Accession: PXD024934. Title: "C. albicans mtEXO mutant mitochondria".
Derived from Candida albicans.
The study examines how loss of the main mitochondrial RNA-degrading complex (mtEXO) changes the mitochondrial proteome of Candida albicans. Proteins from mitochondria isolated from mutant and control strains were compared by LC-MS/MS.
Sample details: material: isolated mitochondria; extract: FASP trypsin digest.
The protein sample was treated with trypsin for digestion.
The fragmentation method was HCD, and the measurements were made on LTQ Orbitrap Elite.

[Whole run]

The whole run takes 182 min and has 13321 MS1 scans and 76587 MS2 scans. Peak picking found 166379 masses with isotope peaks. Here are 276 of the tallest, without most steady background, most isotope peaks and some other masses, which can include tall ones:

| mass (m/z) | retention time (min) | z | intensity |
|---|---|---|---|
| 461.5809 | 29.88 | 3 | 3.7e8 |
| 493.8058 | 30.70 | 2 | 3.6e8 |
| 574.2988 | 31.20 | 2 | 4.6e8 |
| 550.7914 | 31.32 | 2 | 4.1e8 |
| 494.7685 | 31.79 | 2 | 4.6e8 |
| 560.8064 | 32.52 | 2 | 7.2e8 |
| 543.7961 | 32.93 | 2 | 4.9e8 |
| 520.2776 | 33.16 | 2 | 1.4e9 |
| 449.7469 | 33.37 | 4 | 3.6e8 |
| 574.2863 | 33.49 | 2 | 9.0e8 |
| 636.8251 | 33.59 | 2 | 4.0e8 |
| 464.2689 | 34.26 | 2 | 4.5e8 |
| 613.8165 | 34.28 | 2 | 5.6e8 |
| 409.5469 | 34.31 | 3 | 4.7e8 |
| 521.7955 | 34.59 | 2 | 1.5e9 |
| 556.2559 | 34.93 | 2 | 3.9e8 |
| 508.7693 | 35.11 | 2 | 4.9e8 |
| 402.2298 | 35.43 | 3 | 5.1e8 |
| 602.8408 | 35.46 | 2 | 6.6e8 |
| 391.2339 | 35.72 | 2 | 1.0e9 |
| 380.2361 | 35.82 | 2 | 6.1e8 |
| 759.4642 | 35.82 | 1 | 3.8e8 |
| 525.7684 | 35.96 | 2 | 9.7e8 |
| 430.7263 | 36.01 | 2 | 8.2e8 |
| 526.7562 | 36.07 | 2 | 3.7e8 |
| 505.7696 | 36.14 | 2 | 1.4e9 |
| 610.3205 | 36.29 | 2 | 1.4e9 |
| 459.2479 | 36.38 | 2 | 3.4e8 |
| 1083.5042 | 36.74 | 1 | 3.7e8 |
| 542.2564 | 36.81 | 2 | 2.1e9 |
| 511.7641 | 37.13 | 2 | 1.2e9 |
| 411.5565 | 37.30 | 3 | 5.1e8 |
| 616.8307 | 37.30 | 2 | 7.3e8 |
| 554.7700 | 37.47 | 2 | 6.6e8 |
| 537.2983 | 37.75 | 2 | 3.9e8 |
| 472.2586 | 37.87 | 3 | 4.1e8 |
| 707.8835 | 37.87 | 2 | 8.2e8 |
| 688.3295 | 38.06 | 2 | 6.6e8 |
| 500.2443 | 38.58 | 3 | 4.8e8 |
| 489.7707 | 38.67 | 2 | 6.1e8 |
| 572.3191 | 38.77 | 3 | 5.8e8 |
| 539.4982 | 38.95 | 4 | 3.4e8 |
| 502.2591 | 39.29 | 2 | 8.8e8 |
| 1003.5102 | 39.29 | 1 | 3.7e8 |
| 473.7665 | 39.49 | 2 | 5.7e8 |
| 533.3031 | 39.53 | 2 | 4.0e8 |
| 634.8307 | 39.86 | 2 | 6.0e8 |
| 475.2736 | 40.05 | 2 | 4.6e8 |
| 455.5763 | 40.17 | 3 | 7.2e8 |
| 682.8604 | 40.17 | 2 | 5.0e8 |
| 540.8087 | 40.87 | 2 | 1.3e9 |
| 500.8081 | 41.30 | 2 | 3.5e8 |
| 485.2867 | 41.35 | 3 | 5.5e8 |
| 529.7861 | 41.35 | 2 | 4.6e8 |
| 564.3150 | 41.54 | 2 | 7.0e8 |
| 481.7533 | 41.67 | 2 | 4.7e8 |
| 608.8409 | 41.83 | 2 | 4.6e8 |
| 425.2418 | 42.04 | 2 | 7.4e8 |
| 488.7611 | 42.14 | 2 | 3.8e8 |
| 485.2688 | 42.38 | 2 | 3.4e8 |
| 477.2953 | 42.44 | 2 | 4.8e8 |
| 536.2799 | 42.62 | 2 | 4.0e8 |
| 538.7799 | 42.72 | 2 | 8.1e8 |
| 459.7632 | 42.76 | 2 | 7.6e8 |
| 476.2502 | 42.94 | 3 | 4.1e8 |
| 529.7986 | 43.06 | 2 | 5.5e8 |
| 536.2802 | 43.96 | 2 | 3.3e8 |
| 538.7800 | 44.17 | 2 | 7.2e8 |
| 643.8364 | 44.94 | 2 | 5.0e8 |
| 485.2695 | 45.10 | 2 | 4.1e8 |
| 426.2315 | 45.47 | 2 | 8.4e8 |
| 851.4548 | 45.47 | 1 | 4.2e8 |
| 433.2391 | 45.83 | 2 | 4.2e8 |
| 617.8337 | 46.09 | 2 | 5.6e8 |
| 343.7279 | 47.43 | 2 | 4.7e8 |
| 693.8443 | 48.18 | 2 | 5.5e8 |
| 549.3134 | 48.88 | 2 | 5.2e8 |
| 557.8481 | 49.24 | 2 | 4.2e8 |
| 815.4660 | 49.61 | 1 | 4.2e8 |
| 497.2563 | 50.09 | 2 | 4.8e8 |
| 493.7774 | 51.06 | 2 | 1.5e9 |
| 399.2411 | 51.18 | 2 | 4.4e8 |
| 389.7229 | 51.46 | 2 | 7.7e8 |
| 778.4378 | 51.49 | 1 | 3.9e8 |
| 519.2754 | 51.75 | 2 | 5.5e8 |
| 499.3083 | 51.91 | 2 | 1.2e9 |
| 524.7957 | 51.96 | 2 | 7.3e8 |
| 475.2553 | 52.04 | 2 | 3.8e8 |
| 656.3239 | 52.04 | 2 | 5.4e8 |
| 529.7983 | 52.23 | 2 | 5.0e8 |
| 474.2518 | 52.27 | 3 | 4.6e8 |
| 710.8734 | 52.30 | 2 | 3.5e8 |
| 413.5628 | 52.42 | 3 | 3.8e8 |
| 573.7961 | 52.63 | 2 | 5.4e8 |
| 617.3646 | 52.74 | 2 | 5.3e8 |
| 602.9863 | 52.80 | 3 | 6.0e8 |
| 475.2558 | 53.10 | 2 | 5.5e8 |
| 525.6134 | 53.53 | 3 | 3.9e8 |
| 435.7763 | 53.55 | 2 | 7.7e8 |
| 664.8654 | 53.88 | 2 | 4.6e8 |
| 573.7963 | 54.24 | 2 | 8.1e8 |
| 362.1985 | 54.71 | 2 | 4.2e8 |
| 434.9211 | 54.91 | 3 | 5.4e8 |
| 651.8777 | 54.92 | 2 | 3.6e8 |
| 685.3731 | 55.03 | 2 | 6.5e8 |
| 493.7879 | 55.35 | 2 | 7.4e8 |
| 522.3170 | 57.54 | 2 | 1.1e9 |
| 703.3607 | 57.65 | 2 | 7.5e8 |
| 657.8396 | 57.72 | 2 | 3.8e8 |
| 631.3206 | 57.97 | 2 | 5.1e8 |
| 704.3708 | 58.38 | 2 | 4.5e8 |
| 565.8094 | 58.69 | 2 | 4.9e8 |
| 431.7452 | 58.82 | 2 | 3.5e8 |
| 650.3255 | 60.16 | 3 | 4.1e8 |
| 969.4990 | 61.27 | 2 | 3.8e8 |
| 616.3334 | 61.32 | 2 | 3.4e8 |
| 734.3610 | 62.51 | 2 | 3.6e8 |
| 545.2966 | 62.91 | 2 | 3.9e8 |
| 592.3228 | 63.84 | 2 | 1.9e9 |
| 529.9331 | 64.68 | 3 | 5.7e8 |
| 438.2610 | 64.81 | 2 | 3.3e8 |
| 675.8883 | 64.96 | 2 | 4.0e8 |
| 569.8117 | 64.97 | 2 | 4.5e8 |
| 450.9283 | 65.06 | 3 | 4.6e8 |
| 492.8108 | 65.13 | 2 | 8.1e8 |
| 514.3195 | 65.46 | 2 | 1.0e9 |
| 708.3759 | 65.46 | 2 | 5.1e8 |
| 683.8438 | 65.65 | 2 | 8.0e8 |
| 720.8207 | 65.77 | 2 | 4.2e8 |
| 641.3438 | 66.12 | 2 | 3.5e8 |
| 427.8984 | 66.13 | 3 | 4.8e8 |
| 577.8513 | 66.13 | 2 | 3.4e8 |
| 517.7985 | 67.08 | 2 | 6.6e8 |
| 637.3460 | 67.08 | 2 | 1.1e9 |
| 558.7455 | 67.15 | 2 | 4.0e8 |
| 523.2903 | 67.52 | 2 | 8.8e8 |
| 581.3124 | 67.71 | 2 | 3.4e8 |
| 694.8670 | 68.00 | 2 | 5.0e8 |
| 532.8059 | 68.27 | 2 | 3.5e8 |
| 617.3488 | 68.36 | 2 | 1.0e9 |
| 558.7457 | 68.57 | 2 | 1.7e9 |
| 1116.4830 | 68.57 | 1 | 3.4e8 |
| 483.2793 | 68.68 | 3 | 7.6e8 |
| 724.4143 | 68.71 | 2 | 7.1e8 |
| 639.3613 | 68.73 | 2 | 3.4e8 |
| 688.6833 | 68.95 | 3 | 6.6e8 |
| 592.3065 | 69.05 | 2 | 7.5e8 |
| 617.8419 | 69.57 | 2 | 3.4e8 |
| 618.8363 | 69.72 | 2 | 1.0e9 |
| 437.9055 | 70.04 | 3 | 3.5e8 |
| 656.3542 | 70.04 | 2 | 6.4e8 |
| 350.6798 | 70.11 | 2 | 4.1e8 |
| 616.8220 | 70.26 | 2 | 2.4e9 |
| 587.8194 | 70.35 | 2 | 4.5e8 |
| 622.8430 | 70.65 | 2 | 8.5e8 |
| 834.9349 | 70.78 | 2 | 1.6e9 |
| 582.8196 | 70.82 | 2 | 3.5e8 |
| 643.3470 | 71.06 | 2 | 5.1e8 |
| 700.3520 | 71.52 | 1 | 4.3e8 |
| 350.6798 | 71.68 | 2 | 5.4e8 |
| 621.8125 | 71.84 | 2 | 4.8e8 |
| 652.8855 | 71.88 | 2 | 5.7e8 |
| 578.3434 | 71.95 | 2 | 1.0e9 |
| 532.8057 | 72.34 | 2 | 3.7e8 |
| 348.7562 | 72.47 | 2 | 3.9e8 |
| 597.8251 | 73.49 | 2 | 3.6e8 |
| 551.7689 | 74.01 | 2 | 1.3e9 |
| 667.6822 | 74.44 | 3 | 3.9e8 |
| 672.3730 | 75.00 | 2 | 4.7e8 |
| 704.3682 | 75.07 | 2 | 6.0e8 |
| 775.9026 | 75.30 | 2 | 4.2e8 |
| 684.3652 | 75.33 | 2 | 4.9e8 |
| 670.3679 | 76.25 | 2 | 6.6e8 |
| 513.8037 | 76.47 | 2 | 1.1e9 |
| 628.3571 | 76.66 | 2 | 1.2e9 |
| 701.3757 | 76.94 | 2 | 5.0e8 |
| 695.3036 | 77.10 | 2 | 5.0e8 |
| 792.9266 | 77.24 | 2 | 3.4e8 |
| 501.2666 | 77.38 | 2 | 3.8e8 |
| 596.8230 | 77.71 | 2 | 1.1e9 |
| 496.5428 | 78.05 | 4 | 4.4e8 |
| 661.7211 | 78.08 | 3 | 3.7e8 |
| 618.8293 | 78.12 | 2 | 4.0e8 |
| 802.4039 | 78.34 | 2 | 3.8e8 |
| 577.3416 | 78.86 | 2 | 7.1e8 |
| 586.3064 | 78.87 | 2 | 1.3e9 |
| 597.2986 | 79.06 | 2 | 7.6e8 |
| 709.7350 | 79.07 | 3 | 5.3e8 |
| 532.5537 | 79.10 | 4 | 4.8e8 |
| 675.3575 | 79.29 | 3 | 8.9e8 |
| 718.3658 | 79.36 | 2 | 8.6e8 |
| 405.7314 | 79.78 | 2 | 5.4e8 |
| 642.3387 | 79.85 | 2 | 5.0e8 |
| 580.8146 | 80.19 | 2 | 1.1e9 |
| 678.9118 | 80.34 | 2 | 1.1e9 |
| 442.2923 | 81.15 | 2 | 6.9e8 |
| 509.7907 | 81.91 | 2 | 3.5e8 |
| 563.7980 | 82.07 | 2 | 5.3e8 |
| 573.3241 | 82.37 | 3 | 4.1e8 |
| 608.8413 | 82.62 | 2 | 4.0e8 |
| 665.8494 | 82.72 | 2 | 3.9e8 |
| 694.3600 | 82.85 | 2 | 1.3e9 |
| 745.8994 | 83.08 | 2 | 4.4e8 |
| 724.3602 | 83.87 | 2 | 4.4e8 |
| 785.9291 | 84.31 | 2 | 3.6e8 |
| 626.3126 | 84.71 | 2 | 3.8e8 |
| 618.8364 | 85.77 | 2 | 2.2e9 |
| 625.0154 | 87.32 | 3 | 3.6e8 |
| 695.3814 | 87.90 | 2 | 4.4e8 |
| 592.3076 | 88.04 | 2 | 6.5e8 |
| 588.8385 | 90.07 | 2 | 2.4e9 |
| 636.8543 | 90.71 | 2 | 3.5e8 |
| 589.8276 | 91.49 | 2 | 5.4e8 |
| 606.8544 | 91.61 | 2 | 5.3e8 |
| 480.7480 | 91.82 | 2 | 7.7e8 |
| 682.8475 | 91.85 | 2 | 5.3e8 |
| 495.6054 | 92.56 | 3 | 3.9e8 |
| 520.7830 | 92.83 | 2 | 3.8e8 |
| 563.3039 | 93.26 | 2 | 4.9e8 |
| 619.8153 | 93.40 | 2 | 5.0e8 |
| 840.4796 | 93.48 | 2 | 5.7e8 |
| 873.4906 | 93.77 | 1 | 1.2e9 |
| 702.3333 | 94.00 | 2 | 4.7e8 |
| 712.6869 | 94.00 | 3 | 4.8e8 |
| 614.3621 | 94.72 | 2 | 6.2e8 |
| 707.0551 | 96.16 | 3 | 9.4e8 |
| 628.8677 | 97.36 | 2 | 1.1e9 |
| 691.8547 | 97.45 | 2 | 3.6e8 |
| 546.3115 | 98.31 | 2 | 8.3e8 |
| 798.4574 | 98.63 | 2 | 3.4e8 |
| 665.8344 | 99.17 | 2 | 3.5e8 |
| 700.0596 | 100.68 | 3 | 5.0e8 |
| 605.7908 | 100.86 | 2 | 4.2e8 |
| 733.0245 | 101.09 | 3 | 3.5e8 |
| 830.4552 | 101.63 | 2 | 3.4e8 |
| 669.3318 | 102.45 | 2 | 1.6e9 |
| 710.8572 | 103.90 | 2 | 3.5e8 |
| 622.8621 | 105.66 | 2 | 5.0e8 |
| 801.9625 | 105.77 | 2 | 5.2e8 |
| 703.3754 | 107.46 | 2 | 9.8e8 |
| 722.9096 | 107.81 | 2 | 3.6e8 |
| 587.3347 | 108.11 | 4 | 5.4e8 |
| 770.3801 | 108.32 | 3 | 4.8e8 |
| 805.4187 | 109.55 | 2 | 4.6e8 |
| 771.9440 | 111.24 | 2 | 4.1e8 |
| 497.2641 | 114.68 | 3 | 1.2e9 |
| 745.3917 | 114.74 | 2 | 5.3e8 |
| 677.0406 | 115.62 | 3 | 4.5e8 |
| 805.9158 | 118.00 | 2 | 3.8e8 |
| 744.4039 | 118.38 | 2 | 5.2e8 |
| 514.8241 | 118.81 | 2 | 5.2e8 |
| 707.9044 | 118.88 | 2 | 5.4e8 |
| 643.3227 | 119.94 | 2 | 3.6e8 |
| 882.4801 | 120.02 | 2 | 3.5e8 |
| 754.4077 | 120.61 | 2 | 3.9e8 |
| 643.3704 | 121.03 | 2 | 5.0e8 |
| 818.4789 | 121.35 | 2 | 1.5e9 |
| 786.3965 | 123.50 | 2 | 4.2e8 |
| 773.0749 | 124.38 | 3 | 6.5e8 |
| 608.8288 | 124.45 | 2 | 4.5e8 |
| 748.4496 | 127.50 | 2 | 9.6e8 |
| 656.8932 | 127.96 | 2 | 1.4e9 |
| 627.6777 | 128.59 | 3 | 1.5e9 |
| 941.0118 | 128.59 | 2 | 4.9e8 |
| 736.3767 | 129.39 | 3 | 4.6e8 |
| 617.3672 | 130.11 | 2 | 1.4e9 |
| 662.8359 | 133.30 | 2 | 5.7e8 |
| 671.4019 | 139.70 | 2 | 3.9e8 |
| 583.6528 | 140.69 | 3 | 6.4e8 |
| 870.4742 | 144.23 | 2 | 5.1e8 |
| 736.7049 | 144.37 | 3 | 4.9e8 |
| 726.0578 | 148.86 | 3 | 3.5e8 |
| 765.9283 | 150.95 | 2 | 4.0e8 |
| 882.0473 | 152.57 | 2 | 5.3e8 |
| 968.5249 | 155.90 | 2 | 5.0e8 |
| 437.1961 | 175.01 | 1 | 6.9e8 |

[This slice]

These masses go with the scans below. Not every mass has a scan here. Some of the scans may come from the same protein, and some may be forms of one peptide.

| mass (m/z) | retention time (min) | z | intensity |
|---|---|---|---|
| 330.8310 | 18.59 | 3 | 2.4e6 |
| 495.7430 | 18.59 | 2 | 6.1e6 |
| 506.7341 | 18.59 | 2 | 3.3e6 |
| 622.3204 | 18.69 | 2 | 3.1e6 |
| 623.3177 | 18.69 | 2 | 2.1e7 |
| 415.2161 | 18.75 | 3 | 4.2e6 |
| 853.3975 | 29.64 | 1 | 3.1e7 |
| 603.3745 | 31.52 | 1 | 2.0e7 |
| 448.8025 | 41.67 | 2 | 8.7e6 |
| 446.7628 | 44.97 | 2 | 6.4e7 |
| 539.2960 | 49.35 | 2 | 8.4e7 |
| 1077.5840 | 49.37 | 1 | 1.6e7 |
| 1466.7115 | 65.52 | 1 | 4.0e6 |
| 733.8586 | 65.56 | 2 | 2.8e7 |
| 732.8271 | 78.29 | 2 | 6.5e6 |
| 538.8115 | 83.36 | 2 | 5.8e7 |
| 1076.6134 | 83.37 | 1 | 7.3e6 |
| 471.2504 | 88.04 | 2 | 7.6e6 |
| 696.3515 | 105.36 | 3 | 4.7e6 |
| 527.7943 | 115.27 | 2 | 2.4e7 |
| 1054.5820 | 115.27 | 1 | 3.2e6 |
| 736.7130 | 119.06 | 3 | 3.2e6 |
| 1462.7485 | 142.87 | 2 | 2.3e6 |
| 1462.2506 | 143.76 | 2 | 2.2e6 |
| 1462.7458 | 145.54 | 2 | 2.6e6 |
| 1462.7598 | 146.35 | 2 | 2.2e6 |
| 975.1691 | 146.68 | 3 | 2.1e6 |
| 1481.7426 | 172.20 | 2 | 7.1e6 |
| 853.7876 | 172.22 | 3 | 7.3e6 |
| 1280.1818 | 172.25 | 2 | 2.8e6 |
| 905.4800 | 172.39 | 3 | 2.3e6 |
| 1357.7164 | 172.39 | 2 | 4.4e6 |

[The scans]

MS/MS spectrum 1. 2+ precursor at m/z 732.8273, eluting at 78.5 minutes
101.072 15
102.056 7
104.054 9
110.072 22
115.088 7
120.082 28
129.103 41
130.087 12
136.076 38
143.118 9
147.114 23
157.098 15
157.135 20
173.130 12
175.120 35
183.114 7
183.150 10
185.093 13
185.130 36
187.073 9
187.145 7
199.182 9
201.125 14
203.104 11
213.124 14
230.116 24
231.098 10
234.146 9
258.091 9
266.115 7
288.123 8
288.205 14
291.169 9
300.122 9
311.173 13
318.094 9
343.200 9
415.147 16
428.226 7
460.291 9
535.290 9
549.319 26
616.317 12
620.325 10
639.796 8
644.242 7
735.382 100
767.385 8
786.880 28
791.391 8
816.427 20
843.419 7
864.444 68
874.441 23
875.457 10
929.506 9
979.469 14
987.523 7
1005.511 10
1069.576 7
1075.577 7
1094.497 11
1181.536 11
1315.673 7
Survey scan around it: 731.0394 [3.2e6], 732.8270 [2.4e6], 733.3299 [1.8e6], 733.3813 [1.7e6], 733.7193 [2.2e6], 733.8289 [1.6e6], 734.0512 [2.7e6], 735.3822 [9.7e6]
Top candidate: EGPSDDPFC[Carbamidomethyl]TAIR (99%)
Protein: Elongation factor 2 (EFT2, Q5A0M4)
Labelled peaks: 175.120 -> y1, 288.205 -> y2, 460.291 -> y4, 620.325 -> y5, 767.385 -> y6, 864.444 -> y7, 979.469 -> y8, 1094.497 -> y9, 1181.536 -> y10, 639.796 -> y11^2, 187.073 -> b2, 266.115 -> b3-H2O, 102.056 -> a1, 300.122 -> internal-PSD, 318.094 -> internal-SDD, 415.147 -> internal-PSDD, 120.082 -> imm F

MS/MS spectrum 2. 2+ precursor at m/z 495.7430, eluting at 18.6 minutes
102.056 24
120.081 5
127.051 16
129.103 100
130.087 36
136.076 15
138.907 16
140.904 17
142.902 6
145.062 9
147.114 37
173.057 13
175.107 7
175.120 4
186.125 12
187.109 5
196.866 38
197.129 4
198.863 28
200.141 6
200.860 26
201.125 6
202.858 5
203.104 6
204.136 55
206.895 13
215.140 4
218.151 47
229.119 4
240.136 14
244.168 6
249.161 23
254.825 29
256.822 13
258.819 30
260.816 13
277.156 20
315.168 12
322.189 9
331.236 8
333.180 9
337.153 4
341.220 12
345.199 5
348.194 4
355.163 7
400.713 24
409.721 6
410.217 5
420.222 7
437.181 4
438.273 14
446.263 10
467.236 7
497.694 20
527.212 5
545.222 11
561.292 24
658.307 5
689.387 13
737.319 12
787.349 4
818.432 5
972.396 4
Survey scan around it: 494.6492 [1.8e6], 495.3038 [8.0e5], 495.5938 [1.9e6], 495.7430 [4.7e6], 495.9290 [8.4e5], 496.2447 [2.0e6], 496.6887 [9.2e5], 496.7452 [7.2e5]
Top candidate: GDEKDLEGK (99%)
Protein: Elongation factor 2 (EFT2, Q5A0M4)
Labelled peaks: 147.114 -> y1, 204.136 -> y2, 333.180 -> y3, 446.263 -> y4, 561.292 -> y5, 689.387 -> y6, 345.199 -> y6^2, 818.432 -> y7, 409.721 -> y7^2, 467.236 -> y8^2, 173.057 -> b2, 545.222 -> b5, 658.307 -> b6, 787.349 -> b7, 129.103 -> y1-H2O, 130.087 -> y1-NH3, 186.125 -> y2-H2O, 187.109 -> y2-NH3, 315.168 -> y3-H2O, 400.713 -> y7-H2O^2, 527.212 -> b5-H2O, 145.062 -> a2, 102.056 -> imm E

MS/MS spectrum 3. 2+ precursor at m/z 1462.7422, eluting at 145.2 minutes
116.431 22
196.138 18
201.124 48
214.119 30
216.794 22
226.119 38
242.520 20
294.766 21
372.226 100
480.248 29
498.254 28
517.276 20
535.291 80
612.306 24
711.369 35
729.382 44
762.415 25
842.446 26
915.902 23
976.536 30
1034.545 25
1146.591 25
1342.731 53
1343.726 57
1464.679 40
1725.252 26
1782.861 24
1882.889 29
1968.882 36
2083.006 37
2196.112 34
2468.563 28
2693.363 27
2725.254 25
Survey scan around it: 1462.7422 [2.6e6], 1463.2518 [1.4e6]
Top candidate: unidentified

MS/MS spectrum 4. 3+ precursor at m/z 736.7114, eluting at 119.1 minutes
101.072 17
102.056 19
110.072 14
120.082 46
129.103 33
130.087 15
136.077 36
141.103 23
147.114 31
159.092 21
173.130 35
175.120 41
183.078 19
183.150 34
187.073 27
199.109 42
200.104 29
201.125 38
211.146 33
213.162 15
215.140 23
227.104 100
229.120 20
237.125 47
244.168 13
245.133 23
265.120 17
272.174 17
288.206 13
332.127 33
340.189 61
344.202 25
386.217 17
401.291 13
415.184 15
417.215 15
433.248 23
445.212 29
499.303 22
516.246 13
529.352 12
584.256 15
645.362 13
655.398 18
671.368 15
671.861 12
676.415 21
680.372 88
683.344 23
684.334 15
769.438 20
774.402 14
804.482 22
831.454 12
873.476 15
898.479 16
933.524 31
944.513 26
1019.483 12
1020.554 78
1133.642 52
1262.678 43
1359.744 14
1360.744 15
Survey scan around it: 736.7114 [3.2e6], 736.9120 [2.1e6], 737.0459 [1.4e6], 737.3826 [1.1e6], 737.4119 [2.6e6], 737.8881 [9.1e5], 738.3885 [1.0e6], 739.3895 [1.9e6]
Top candidate: AQPIDEEVSLDIENGVINPR (90%)
Protein: Elongation factor 2 (EFT2, Q5A0M4)
Labelled peaks: 175.120 -> y1, 272.174 -> y2, 386.217 -> y3, 499.303 -> y4, 655.398 -> y6, 769.438 -> y7, 898.479 -> y8, 200.104 -> b2, 183.078 -> b2-NH3, 101.072 -> imm Q, 102.056 -> imm E
Further peaks fit a co-eluting peptide: IPELSEQFQILR, 2+, precursor 736.91. Ions: 211.146 -> b2, 288.206 -> y2, 340.189 -> b3, 401.291 -> y3, 529.352 -> y4, 676.415 -> y5, 804.482 -> y6, 933.524 -> y7, 1020.554 -> y8, 1133.642 -> y9, 1262.678 -> y10, 1359.744 -> y11

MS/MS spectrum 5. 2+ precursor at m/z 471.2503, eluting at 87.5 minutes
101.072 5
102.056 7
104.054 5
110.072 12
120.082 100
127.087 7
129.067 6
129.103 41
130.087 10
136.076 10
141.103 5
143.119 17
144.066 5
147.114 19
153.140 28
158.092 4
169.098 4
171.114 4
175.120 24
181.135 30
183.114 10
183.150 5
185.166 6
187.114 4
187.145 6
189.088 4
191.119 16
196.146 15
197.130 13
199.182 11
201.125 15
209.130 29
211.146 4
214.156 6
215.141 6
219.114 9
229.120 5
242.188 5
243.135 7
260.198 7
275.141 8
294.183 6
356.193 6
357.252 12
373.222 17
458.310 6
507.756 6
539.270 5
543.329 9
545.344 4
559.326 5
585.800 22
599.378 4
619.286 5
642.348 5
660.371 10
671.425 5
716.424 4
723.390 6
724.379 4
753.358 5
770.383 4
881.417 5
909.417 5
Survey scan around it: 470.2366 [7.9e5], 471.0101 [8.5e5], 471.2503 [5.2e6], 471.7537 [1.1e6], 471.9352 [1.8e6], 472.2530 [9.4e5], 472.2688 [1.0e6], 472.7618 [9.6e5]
Top candidate: FAAIMNFK (65%)
Protein: Elongation factor 2 (EFT2, Q5A0M4), if the peptide is right
Labelled peaks: 147.114 -> y1, 294.183 -> y2, 539.270 -> y4, 723.390 -> y6, 219.114 -> b2, 129.103 -> y1-H2O, 130.087 -> y1-NH3, 191.119 -> a2, 104.054 -> imm M, 120.082 -> imm F

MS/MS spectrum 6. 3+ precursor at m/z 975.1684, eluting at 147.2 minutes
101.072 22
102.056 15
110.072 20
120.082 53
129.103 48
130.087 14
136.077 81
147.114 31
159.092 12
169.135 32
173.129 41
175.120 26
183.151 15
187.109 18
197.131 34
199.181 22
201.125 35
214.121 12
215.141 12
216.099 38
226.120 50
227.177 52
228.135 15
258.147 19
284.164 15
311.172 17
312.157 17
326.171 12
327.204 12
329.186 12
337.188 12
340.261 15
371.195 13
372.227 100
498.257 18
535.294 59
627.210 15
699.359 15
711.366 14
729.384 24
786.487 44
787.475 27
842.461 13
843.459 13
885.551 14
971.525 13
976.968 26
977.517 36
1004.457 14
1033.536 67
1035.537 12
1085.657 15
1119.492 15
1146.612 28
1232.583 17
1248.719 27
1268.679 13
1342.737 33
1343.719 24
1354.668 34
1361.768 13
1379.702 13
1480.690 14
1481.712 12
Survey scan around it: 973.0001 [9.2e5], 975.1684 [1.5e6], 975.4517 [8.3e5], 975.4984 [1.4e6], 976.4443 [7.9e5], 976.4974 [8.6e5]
Top candidate: TVESVNVIISTYC[Carbamidomethyl]DPVLGDVQVYPQK (90%)
Protein: Elongation factor 2 (EFT2, Q5A0M4)
Labelled peaks: 147.114 -> y1, 372.227 -> y3, 535.294 -> y4, 1033.536 -> y9, 1146.612 -> y10, 1342.737 -> y12, 201.125 -> b2, 729.384 -> b7, 842.461 -> b8, 129.103 -> y1-H2O, 130.087 -> y1-NH3, 258.147 -> y2-NH3, 312.157 -> b3-H2O, 498.257 -> b5-H2O, 711.366 -> b7-H2O, 173.129 -> a2, 327.204 -> internal-NVI, 101.072 -> imm Q, 102.056 -> imm E, 136.077 -> imm Y, 843.459 -> b8 M+1

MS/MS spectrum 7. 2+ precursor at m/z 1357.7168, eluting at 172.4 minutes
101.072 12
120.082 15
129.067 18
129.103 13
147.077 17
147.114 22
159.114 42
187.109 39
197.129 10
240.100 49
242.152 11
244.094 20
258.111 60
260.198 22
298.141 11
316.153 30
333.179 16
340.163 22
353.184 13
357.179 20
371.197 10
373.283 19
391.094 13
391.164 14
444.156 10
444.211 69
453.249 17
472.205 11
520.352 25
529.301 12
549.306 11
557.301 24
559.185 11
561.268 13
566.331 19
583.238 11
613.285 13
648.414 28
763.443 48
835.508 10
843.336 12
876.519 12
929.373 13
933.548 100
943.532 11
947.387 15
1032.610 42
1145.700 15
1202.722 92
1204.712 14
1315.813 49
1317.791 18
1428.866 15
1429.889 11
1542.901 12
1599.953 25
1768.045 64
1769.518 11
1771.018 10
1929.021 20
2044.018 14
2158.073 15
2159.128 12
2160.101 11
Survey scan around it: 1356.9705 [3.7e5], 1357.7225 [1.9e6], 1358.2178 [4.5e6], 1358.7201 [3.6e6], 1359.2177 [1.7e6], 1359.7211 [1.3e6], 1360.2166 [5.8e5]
Top candidate: SVEQIDDC[Carbamidomethyl]PAGNIIGLVGIDQFLLK (99%)
Protein: Elongation factor 2 (EFT2, Q5A0M4)
Labelled peaks: 147.114 -> y1, 260.198 -> y2, 373.283 -> y3, 520.352 -> y4, 648.414 -> y5, 763.443 -> y6, 876.519 -> y7, 933.548 -> y8, 1032.610 -> y9, 1145.700 -> y10, 1202.722 -> y11, 1315.813 -> y12, 1599.953 -> y15, 1768.045 -> y17, 187.109 -> b2, 316.153 -> b3, 444.211 -> b4, 557.301 -> b5, 947.387 -> b8, 129.103 -> y1-H2O, 298.141 -> b3-H2O, 929.373 -> b8-H2O, 159.114 -> a2, 529.301 -> a5, 129.067 -> internal-AG, 240.100 -> internal-EQ-H2O, 242.152 -> internal-QI, 244.094 -> internal-DQ, 258.111 -> internal-EQ, 340.163 -> internal-PAGN, 353.184 -> internal-EQI-H2O, 357.179 -> internal-VEQ, 371.197 -> internal-EQI, 391.094 -> internal-DDC[Carbamidomethyl], 391.164 -> internal-DQF, 444.156 -> internal-DC[Carbamidomethyl]PA, 453.249 -> internal-PAGNI, 472.205 -> internal-QIDD, 566.331 -> internal-PAGNII, 101.072 -> imm Q, 120.082 -> imm F

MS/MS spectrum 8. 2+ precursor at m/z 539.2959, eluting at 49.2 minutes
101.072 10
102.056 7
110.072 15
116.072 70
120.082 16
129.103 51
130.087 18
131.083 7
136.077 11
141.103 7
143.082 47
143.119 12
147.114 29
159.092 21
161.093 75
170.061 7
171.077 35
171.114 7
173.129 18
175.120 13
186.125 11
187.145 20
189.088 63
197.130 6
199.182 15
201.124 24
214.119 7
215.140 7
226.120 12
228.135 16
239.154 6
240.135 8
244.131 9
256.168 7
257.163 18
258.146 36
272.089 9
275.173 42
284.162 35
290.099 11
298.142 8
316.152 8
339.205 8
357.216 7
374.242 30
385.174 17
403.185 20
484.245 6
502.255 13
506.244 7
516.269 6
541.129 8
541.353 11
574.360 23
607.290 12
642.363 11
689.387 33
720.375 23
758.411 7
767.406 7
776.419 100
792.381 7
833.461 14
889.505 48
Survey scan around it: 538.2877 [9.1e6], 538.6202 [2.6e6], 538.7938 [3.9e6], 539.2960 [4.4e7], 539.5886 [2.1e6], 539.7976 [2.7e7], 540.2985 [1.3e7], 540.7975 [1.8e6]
Top candidate: STLSDSLVQK (99%)
Protein: Elongation factor 2 (EFT2, Q5A0M4)
Labelled peaks: 147.114 -> y1, 275.173 -> y2, 374.242 -> y3, 574.360 -> y5, 689.387 -> y6, 776.419 -> y7, 889.505 -> y8, 189.088 -> b2, 129.103 -> y1-H2O, 130.087 -> y1-NH3, 257.163 -> y2-H2O, 258.146 -> y2-NH3, 357.216 -> y3-NH3, 758.411 -> y7-H2O, 171.077 -> b2-H2O, 284.162 -> b3-H2O, 161.093 -> a2, 173.129 -> internal-LS-CO, 187.145 -> internal-TL-CO, 197.130 -> internal-TL-H2O, 201.124 -> internal-LS, 215.140 -> internal-TL, 228.135 -> internal-VQ, 272.089 -> internal-SDS-H2O, 290.099 -> internal-SDS, 298.142 -> internal-LSD-H2O, 316.152 -> internal-LSD, 403.185 -> internal-LSDS, 101.072 -> imm Q

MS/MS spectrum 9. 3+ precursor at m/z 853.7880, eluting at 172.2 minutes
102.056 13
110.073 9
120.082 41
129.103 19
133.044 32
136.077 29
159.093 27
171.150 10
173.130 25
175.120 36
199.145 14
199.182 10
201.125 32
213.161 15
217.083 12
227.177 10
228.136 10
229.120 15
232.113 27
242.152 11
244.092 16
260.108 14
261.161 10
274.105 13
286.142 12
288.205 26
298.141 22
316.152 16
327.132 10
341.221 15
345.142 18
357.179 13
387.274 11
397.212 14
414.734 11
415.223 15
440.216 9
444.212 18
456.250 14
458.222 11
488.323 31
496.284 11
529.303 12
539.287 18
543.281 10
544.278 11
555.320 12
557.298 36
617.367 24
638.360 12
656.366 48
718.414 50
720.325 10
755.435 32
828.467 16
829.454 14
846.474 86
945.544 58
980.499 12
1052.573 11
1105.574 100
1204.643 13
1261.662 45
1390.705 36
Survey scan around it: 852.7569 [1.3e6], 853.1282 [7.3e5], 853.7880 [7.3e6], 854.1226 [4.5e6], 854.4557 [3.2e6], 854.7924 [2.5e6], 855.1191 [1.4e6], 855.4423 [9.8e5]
Top candidate: VTDGALVVVDTVEGVC[Carbamidomethyl]VQTETVLR (99%)
Protein: Elongation factor 2 (EFT2, Q5A0M4)
Labelled peaks: 175.120 -> y1, 288.205 -> y2, 387.274 -> y3, 488.323 -> y4, 617.367 -> y5, 718.414 -> y6, 846.474 -> y7, 945.544 -> y8, 1105.574 -> y9, 1204.643 -> y10, 1261.662 -> y11, 1390.705 -> y12, 201.125 -> b2, 316.152 -> b3, 444.212 -> b5, 557.298 -> b6, 656.366 -> b7, 755.435 -> b8, 828.467 -> y7-H2O, 829.454 -> y7-NH3, 414.734 -> y7-H2O^2, 415.223 -> y7-NH3^2, 298.141 -> b3-H2O, 539.287 -> b6-H2O, 638.360 -> b7-H2O, 1052.573 -> b11-H2O, 173.130 -> a2, 529.303 -> a6, 171.150 -> internal-VV-CO, 199.145 -> internal-VV, 213.161 -> internal-LV, 217.083 -> internal-TD, 228.136 -> internal-VQ, 229.120 -> internal-VE, 232.113 -> internal-VC[Carbamidomethyl]-CO, 242.152 -> internal-GAL, 244.092 -> internal-DGA, 260.108 -> internal-VC[Carbamidomethyl], 274.105 -> internal-TDG, 286.142 -> internal-VEG, 341.221 -> internal-GALV, 345.142 -> internal-TDGA, 357.179 -> internal-DGAL, 102.056 -> imm E, 133.044 -> imm C(cam)

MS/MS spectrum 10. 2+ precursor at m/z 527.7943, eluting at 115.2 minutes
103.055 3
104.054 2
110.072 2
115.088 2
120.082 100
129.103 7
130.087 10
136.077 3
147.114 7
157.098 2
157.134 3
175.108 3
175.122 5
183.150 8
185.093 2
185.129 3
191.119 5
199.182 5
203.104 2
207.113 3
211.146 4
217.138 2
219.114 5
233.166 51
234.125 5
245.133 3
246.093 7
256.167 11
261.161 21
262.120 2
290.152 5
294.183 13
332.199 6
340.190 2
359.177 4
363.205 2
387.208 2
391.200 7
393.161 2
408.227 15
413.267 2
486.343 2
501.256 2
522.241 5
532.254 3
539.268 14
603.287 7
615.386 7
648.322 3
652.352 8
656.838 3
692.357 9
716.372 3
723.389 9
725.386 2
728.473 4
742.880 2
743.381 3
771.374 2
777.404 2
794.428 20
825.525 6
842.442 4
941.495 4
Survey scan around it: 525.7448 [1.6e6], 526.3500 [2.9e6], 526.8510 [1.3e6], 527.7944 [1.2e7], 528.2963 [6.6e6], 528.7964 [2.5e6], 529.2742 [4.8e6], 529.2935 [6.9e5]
Top candidate: LFAAIMNFK (99%)
Protein: Elongation factor 2 (EFT2, Q5A0M4)
Labelled peaks: 147.114 -> y1, 294.183 -> y2, 408.227 -> y3, 539.268 -> y4, 652.352 -> y5, 723.389 -> y6, 794.428 -> y7, 941.495 -> y8, 261.161 -> b2, 332.199 -> b3, 129.103 -> y1-H2O, 130.087 -> y1-NH3, 391.200 -> y3-NH3, 522.241 -> y4-NH3, 777.404 -> y7-NH3, 233.166 -> a2, 157.134 -> internal-AI-CO, 185.129 -> internal-AI, 191.119 -> internal-FA-CO, 217.138 -> internal-IM-CO, 219.114 -> internal-FA, 234.125 -> internal-NF-CO, 245.133 -> internal-IM, 246.093 -> internal-MN, 256.167 -> internal-AAI, 262.120 -> internal-NF, 290.152 -> internal-FAA, 359.177 -> internal-IMN, 387.208 -> internal-AAIM, 393.161 -> internal-MNF, 104.054 -> imm M, 120.082 -> imm F

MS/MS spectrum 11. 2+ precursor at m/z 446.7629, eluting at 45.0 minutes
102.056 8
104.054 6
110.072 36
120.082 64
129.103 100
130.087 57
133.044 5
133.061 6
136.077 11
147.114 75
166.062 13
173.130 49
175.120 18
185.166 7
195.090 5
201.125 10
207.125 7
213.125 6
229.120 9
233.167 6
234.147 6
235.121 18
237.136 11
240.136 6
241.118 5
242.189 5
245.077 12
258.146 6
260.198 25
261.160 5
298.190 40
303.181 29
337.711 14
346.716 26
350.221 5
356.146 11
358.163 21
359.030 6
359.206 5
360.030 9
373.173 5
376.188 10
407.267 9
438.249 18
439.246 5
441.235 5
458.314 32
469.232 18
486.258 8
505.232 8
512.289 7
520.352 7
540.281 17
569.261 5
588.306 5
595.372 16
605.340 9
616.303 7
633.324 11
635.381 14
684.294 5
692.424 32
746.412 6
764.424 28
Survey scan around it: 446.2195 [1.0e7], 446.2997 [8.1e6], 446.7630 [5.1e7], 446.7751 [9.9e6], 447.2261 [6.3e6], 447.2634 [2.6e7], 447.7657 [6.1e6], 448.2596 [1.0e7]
Top candidate: KEDLFLK (99%)
Protein: Elongation factor 2 (EFT2, Q5A0M4)
Labelled peaks: 147.114 -> y1, 260.198 -> y2, 407.267 -> y3, 520.352 -> y4, 635.381 -> y5, 764.424 -> y6, 258.146 -> b2, 373.173 -> b3, 486.258 -> b4, 633.324 -> b5, 746.412 -> b6, 129.103 -> y1-H2O, 130.087 -> y1-NH3, 242.189 -> y2-H2O, 240.136 -> b2-H2O, 241.118 -> b2-NH3, 356.146 -> b3-NH3, 469.232 -> b4-NH3, 235.121 -> b4-NH3^2, 616.303 -> b5-NH3, 438.249 -> parent-NH3^2, 358.163 -> internal-EDL, 376.188 -> internal-DLF, 505.232 -> internal-EDLF, 102.056 -> imm E, 120.082 -> imm F

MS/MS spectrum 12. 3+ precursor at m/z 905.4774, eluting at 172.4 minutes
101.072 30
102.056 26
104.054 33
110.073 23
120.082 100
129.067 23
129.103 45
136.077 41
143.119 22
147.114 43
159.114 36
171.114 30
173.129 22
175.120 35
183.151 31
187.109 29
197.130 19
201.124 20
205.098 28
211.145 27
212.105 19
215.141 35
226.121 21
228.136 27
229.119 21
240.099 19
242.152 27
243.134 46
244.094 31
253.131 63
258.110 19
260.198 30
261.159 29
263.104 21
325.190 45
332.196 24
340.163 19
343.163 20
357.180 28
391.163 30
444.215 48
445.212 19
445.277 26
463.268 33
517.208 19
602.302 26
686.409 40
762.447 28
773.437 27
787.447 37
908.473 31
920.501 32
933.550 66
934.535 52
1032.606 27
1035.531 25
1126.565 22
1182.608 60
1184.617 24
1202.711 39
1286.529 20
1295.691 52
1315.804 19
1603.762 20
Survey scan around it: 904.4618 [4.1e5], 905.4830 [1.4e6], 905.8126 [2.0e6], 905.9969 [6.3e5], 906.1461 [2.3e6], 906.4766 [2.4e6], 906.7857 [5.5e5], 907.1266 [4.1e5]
Same neutral mass as scan 7, at another charge and at about the same time. Shared peaks include scan 7's b2, b4, y1, y2, y8, y9, y11 and y12.
Top candidate: SVEQIDDC[Carbamidomethyl]PAGNIIGLVGIDQFLLK (90%)
Protein: Elongation factor 2 (EFT2, Q5A0M4)
Labelled peaks: 147.114 -> y1, 260.198 -> y2, 933.550 -> y8, 1032.606 -> y9, 1202.711 -> y11, 1315.804 -> y12, 187.109 -> b2, 444.215 -> b4, 1286.529 -> b12, 129.103 -> y1-H2O, 159.114 -> a2, 226.121 -> internal-PAG, 340.163 -> internal-PAGN, 357.180 -> internal-VEQ, 391.163 -> internal-DQF, 101.072 -> imm Q, 102.056 -> imm E, 120.082 -> imm F

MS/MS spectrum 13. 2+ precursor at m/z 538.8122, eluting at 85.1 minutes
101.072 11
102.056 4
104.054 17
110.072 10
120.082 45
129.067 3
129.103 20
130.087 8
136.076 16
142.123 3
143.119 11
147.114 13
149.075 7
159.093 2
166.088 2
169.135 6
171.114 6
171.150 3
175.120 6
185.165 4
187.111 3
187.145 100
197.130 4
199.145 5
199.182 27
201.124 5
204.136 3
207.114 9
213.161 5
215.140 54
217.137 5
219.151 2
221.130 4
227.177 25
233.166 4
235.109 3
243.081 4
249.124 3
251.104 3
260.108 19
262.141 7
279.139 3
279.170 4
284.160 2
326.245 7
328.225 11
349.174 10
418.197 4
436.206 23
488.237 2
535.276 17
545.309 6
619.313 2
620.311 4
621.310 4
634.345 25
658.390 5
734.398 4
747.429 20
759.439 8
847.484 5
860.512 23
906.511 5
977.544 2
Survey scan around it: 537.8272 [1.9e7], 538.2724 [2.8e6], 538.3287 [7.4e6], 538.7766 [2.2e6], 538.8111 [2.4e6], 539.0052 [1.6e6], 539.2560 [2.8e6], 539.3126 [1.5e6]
Top candidate: VAFTIEQIR (90%)
Protein: Elongation factor 2 (EFT2, Q5A0M4)
Labelled peaks: 175.120 -> y1, 545.309 -> y4, 658.390 -> y5, 759.439 -> y6, 906.511 -> y7, 977.544 -> y8, 171.114 -> b2, 143.119 -> a2, 101.072 -> imm Q, 102.056 -> imm E, 120.082 -> imm F

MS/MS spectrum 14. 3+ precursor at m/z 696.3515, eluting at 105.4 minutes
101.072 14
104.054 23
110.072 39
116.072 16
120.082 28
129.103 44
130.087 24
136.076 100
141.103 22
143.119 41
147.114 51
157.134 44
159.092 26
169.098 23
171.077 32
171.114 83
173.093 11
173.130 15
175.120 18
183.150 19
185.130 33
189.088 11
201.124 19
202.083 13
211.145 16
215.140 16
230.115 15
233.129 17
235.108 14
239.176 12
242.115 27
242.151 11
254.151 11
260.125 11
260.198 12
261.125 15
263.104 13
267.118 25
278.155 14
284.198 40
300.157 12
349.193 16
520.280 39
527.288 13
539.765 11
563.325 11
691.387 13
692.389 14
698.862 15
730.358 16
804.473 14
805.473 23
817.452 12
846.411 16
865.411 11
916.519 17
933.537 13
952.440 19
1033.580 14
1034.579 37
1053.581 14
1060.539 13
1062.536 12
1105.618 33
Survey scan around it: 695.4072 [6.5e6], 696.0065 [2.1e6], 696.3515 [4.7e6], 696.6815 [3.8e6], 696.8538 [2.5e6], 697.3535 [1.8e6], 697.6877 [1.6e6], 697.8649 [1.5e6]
Top candidate: STAISLYASMTDEDVKDIK (90%)
Protein: Elongation factor 2 (EFT2, Q5A0M4)
Labelled peaks: 147.114 -> y1, 260.198 -> y2, 1062.536 -> y9, 189.088 -> b2, 260.125 -> b3, 129.103 -> y1-H2O, 130.087 -> y1-NH3, 171.077 -> b2-H2O, 242.115 -> b3-H2O, 104.054 -> imm M, 136.076 -> imm Y

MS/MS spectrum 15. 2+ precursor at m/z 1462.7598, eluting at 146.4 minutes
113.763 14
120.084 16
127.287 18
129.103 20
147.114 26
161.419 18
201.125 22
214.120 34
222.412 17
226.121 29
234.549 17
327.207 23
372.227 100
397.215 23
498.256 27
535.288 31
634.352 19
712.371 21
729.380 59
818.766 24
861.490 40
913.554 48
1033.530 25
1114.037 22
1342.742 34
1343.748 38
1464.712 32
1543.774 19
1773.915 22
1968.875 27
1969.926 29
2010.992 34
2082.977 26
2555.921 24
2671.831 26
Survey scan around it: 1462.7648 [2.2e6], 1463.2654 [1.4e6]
Top candidate: TVESVNVIISTYC[Carbamidomethyl]DPVLGDVQVYPQK picked at isotope +1 (90%)
Protein: Elongation factor 2 (EFT2, Q5A0M4)
Labelled peaks: 147.114 -> y1, 372.227 -> y3, 535.288 -> y4, 634.352 -> y5, 861.490 -> y7, 1033.530 -> y9, 1342.742 -> y12, 201.125 -> b2, 729.380 -> b7, 129.103 -> y1-H2O, 498.256 -> b5-H2O, 1343.748 -> y12 M+1

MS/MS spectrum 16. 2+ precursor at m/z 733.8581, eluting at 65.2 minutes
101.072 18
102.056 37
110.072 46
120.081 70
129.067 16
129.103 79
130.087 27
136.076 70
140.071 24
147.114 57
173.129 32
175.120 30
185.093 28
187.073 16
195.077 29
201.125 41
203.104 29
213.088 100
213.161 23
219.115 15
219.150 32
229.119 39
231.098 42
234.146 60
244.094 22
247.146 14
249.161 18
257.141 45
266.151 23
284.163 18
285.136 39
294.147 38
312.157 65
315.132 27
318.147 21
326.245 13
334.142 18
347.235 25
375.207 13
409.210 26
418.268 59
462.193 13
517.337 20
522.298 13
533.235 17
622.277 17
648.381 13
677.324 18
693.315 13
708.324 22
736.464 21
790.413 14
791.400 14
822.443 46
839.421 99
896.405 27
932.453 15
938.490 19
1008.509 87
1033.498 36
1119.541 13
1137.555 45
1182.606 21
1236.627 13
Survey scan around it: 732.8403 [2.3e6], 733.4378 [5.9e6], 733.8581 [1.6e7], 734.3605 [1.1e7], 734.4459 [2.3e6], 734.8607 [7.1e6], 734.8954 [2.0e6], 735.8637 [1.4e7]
Top candidate: ETVEGESSMVALSK (99%)
Protein: Elongation factor 2 (EFT2, Q5A0M4)
Labelled peaks: 147.114 -> y1, 234.146 -> y2, 347.235 -> y3, 418.268 -> y4, 517.337 -> y5, 648.381 -> y6, 822.443 -> y8, 1008.509 -> y10, 1137.555 -> y11, 1236.627 -> y12, 231.098 -> b2, 129.103 -> y1-H2O, 130.087 -> y1-NH3, 1119.541 -> y11-H2O, 213.088 -> b2-H2O, 312.157 -> b3-H2O, 102.056 -> a1, 203.104 -> a2, 318.147 -> internal-SMV

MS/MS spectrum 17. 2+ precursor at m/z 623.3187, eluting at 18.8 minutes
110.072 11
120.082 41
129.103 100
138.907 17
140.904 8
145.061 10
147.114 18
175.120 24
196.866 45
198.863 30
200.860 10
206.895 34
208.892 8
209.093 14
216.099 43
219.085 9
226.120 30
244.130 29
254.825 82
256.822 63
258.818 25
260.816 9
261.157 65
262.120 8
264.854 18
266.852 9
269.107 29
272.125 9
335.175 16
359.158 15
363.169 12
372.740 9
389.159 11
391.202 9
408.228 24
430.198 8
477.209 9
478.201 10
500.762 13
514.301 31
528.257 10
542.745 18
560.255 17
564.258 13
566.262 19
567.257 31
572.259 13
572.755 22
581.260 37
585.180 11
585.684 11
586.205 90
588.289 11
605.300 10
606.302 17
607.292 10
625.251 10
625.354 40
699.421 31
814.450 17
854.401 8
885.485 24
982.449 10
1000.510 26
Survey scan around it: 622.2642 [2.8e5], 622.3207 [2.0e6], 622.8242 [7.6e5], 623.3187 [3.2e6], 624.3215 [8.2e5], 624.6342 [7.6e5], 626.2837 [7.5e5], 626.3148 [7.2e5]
Top candidate: DKDADGKPLER picked at isotope +2 (90%)
Protein: Elongation factor 2 (EFT2, Q5A0M4)
Labelled peaks: 175.120 -> y1, 514.301 -> y4, 699.421 -> y6, 814.450 -> y7, 885.485 -> y8, 1000.510 -> y9, 500.762 -> y9^2, 244.130 -> b2, 359.158 -> b3, 430.198 -> b4, 226.120 -> b2-H2O

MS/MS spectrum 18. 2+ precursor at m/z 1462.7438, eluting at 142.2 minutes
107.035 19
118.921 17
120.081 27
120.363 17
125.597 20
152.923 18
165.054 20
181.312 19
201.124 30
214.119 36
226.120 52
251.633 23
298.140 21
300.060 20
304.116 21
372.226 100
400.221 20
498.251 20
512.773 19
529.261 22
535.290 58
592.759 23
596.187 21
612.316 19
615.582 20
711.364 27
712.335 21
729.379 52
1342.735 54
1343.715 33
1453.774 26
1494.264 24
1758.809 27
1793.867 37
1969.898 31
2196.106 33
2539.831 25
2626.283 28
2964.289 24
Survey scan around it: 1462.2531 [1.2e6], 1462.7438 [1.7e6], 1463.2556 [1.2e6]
Top candidate: TVESVNVIISTYC[Carbamidomethyl]DPVLGDVQVYPQK picked at isotope +1 (15%) or TVESVNVIISTYC[Carbamidomethyl]DPVLGDVQ[Deamidated]VYPQK (15%)
Protein: Elongation factor 2 (EFT2, Q5A0M4), if the peptide is right
Labelled peaks (top candidate): 372.226 -> y3, 535.290 -> y4, 1342.735 -> y12, 201.124 -> b2, 729.379 -> b7, 498.251 -> b5-H2O, 711.364 -> b7-H2O, 400.221 -> internal-SVNV

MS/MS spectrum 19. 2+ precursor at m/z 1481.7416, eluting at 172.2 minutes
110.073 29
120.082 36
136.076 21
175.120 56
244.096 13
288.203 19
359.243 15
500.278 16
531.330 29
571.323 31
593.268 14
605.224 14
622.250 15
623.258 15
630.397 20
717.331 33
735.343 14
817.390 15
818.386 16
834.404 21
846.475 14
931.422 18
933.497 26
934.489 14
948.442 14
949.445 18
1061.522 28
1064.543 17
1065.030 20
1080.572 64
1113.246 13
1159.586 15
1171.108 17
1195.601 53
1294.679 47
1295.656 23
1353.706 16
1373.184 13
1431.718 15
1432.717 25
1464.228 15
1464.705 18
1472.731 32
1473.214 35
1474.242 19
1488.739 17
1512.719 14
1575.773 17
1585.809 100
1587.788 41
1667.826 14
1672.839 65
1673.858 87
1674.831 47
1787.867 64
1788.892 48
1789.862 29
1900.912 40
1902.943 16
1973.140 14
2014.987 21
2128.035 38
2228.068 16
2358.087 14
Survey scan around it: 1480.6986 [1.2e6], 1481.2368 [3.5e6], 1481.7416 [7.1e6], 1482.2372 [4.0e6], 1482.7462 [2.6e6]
Top candidate: TDGNSFLVNLIDSPGHVDFSSEVTAALR picked at isotope +1 (99%)
Protein: Elongation factor 2 (EFT2, Q5A0M4)
Labelled peaks: 175.120 -> y1, 288.203 -> y2, 359.243 -> y3, 531.330 -> y5, 630.397 -> y6, 846.475 -> y8, 933.497 -> y9, 1080.572 -> y10, 1195.601 -> y11, 1294.679 -> y12, 1431.718 -> y13, 1488.739 -> y14, 1585.809 -> y15, 1672.839 -> y16, 1787.867 -> y17, 1900.912 -> y18, 2128.035 -> y20, 1064.543 -> y20^2, 1373.184 -> y26^2, 622.250 -> b6, 735.343 -> b7, 834.404 -> b8, 948.442 -> b9, 1061.522 -> b10, 1667.826 -> b16, 605.224 -> b6-NH3, 717.331 -> b7-H2O, 817.390 -> b8-NH3, 931.422 -> b9-NH3, 1512.719 -> b15-H2O, 1472.731 -> parent-NH3^2, 110.073 -> imm H, 120.082 -> imm F, 623.258 -> b6 M+1, 818.386 -> b8-NH3 M+1, 949.445 -> b9 M+1, 1432.717 -> y13 M+1

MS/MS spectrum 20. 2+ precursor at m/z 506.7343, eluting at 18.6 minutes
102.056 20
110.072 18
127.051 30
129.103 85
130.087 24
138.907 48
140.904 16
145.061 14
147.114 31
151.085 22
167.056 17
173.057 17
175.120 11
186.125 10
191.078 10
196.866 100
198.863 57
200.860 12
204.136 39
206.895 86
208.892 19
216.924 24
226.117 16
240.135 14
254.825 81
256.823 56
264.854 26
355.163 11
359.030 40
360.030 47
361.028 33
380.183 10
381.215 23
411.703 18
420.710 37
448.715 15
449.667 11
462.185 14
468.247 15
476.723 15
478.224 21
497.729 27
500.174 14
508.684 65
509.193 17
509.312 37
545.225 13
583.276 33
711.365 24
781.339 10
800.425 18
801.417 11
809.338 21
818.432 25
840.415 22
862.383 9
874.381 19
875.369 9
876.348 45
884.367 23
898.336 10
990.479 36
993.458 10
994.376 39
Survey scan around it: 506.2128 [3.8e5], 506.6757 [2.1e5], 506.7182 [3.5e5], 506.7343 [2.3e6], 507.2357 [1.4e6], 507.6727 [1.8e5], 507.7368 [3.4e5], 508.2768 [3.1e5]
Compared with scan 2, this peptide measures about 21.98 Da heavier. Recurring here: scan 2's b2, b5, y1 and y2. Moved by the same mass: scan 2's b7 to 809.338, y3 to 355.163, y4 to 468.247, y5 to 583.276, y6 to 711.365.
Top candidate: GDEKDLEGK + a sodium ion in place of a proton (+21.982 Da) (site open) (90%)
Protein: Elongation factor 2 (EFT2, Q5A0M4)
Labelled peaks: 147.114 -> y1, 204.136 -> y2, 355.163 -> y3, 468.247 -> y4, 583.276 -> y5, 711.365 -> y6, 840.415 -> y7, 420.710 -> y7^2, 478.224 -> y8^2, 173.057 -> b2, 545.225 -> b5, 809.338 -> b7, 129.103 -> y1-H2O, 130.087 -> y1-NH3, 186.125 -> y2-H2O, 226.117 -> y4-NH3^2, 411.703 -> y7-H2O^2, 145.061 -> a2, 781.339 -> a7, 497.729 -> parent-H2O^2, 102.056 -> imm E

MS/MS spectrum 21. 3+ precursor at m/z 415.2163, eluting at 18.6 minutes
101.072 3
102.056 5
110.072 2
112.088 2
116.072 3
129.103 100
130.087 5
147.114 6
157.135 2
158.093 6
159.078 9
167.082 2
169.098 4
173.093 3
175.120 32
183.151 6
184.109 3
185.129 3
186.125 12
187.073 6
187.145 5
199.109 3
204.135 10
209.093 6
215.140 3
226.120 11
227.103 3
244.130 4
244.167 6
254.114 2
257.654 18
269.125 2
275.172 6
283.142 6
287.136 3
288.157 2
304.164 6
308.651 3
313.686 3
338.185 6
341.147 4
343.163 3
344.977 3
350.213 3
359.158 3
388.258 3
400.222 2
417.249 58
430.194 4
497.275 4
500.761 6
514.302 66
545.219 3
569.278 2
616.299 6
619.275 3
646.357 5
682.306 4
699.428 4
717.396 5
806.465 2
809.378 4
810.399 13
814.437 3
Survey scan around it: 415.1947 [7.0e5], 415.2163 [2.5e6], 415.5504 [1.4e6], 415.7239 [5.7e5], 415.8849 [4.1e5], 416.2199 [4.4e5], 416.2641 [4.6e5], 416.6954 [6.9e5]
Top candidate: DKDADGKPLER (98%)
Protein: Elongation factor 2 (EFT2, Q5A0M4)
Labelled peaks: 175.120 -> y1, 304.164 -> y2, 417.249 -> y3, 514.302 -> y4, 257.654 -> y4^2, 699.428 -> y6, 350.213 -> y6^2, 814.437 -> y7, 500.761 -> y9^2, 244.130 -> b2, 359.158 -> b3, 430.194 -> b4, 545.219 -> b5, 158.093 -> y1-NH3, 287.136 -> y2-NH3, 400.222 -> y3-NH3, 497.275 -> y4-NH3, 226.120 -> b2-H2O, 227.103 -> b2-NH3, 341.147 -> b3-H2O, 809.378 -> b8-H2O, 159.078 -> internal-DA-CO, 186.125 -> internal-GK, 187.073 -> internal-DA, 102.056 -> imm E, 112.088 -> imm R-NH3

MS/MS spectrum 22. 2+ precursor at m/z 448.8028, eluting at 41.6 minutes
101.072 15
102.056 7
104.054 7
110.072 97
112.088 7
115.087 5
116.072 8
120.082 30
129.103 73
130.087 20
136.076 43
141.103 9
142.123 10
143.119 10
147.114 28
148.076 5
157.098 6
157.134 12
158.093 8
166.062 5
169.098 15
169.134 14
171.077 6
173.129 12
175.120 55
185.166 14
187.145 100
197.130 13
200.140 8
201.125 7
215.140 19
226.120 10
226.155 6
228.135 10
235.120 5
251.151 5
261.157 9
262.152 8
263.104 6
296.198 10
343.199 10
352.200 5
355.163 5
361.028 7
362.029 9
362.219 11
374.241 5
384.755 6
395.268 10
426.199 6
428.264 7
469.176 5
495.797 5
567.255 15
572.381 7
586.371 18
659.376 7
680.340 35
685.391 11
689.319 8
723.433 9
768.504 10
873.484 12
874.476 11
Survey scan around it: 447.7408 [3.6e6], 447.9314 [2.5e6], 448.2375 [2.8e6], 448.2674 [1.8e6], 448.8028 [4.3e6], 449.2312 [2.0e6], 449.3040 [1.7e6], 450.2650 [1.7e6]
Top candidate: KPVVVINK (85%)
Protein: Elongation factor 2 (EFT2, Q5A0M4)
Labelled peaks: 147.114 -> y1, 261.157 -> y2, 374.241 -> y3, 572.381 -> y5, 768.504 -> y7, 384.755 -> y7^2, 226.155 -> b2, 129.103 -> y1-H2O, 130.087 -> y1-NH3

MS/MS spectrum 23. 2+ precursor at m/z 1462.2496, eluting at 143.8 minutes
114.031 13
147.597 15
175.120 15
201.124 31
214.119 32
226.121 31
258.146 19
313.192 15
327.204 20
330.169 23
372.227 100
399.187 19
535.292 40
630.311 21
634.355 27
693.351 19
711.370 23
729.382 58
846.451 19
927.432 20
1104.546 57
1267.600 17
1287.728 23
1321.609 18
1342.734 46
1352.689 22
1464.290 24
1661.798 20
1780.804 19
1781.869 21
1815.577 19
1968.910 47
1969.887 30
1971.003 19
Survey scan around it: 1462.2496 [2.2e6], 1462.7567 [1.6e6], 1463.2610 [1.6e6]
The same neutral mass as scan 6, in a different charge state, but 3 min earlier. Shared peaks include that scan's b2, b7, y3, y4 and y12.
Top candidate: TVESVNVIISTYC[Carbamidomethyl]DPVLGDVQVYPQK (90%)
Protein: Elongation factor 2 (EFT2, Q5A0M4)
Labelled peaks: 372.227 -> y3, 535.292 -> y4, 634.355 -> y5, 1342.734 -> y12, 1968.910 -> y17, 201.124 -> b2, 330.169 -> b3, 630.311 -> b6, 729.382 -> b7, 258.146 -> y2-NH3, 399.187 -> b4-H2O, 711.370 -> b7-H2O, 1661.798 -> b15-NH3, 214.119 -> internal-VN, 226.121 -> internal-PQ, 327.204 -> internal-NVI

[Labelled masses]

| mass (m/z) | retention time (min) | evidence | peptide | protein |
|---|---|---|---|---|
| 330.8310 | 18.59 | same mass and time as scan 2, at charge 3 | GDEKDLEGK | EFT2 |
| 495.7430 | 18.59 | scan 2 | GDEKDLEGK | EFT2 |
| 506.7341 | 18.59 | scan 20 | GDEKDLEGK + a sodium ion in place of a proton (+21.982 Da) (site open) | EFT2 |
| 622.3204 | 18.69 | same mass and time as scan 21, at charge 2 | DKDADGKPLER | EFT2 |
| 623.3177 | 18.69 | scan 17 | DKDADGKPLER picked at isotope +2 | EFT2 |
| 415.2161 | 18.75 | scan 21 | DKDADGKPLER | EFT2 |
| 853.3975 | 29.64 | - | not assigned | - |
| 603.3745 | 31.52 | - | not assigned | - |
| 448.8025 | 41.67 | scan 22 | KPVVVINK | EFT2 |
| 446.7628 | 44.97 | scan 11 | KEDLFLK | EFT2 |
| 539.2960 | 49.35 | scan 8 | STLSDSLVQK | EFT2 |
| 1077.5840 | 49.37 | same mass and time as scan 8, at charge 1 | STLSDSLVQK | EFT2 |
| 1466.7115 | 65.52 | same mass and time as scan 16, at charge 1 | ETVEGESSMVALSK | EFT2 |
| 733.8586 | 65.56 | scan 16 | ETVEGESSMVALSK | EFT2 |
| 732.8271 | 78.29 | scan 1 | EGPSDDPFC[Carbamidomethyl]TAIR | EFT2 |
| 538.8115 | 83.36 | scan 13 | VAFTIEQIR | EFT2 |
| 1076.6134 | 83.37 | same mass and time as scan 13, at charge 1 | VAFTIEQIR | EFT2 |
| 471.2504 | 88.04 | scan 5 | FAAIMNFK (uncertain) | EFT2, if the peptide is right |
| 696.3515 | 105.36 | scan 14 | STAISLYASMTDEDVKDIK | EFT2 |
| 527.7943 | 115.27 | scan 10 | LFAAIMNFK | EFT2 |
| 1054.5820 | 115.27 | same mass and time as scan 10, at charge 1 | LFAAIMNFK | EFT2 |
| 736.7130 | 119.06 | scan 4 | AQPIDEEVSLDIENGVINPR | EFT2 |
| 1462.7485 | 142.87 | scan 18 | TVESVNVIISTYC[Carbamidomethyl]DPVLGDVQVYPQK picked at isotope +1 (only a guess) | EFT2, if the peptide is right |
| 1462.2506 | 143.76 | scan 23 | TVESVNVIISTYC[Carbamidomethyl]DPVLGDVQVYPQK | EFT2 |
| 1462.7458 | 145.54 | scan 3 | not assigned | - |
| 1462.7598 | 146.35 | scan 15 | TVESVNVIISTYC[Carbamidomethyl]DPVLGDVQVYPQK picked at isotope +1 | EFT2 |
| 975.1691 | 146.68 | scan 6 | TVESVNVIISTYC[Carbamidomethyl]DPVLGDVQVYPQK | EFT2 |
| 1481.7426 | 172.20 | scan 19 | TDGNSFLVNLIDSPGHVDFSSEVTAALR picked at isotope +1 | EFT2 |
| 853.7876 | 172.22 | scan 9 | VTDGALVVVDTVEGVC[Carbamidomethyl]VQTETVLR | EFT2 |
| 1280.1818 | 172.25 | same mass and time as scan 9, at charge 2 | VTDGALVVVDTVEGVC[Carbamidomethyl]VQTETVLR | EFT2 |
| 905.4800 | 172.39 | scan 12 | SVEQIDDC[Carbamidomethyl]PAGNIIGLVGIDQFLLK | EFT2 |
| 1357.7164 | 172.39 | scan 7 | SVEQIDDC[Carbamidomethyl]PAGNIIGLVGIDQFLLK | EFT2 |

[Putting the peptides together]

- Scans 1, 2, 4, 6, 7, 8, 9, 10, 11, 12, 13, 14, 15, 16, 17, 19, 20, 21, 22 and 23: 15 peptides of Elongation factor 2 (EFT2, Q5A0M4). These scans cover residues 2-10, 33-42, 72-90, 93-144, 152-159, 181-206, 261-271, 284-292, 309-317, 358-370, 423-429, 441-465, 565-578 and 590-609 of its 842 residues. Scans 5 and 18 may belong here too.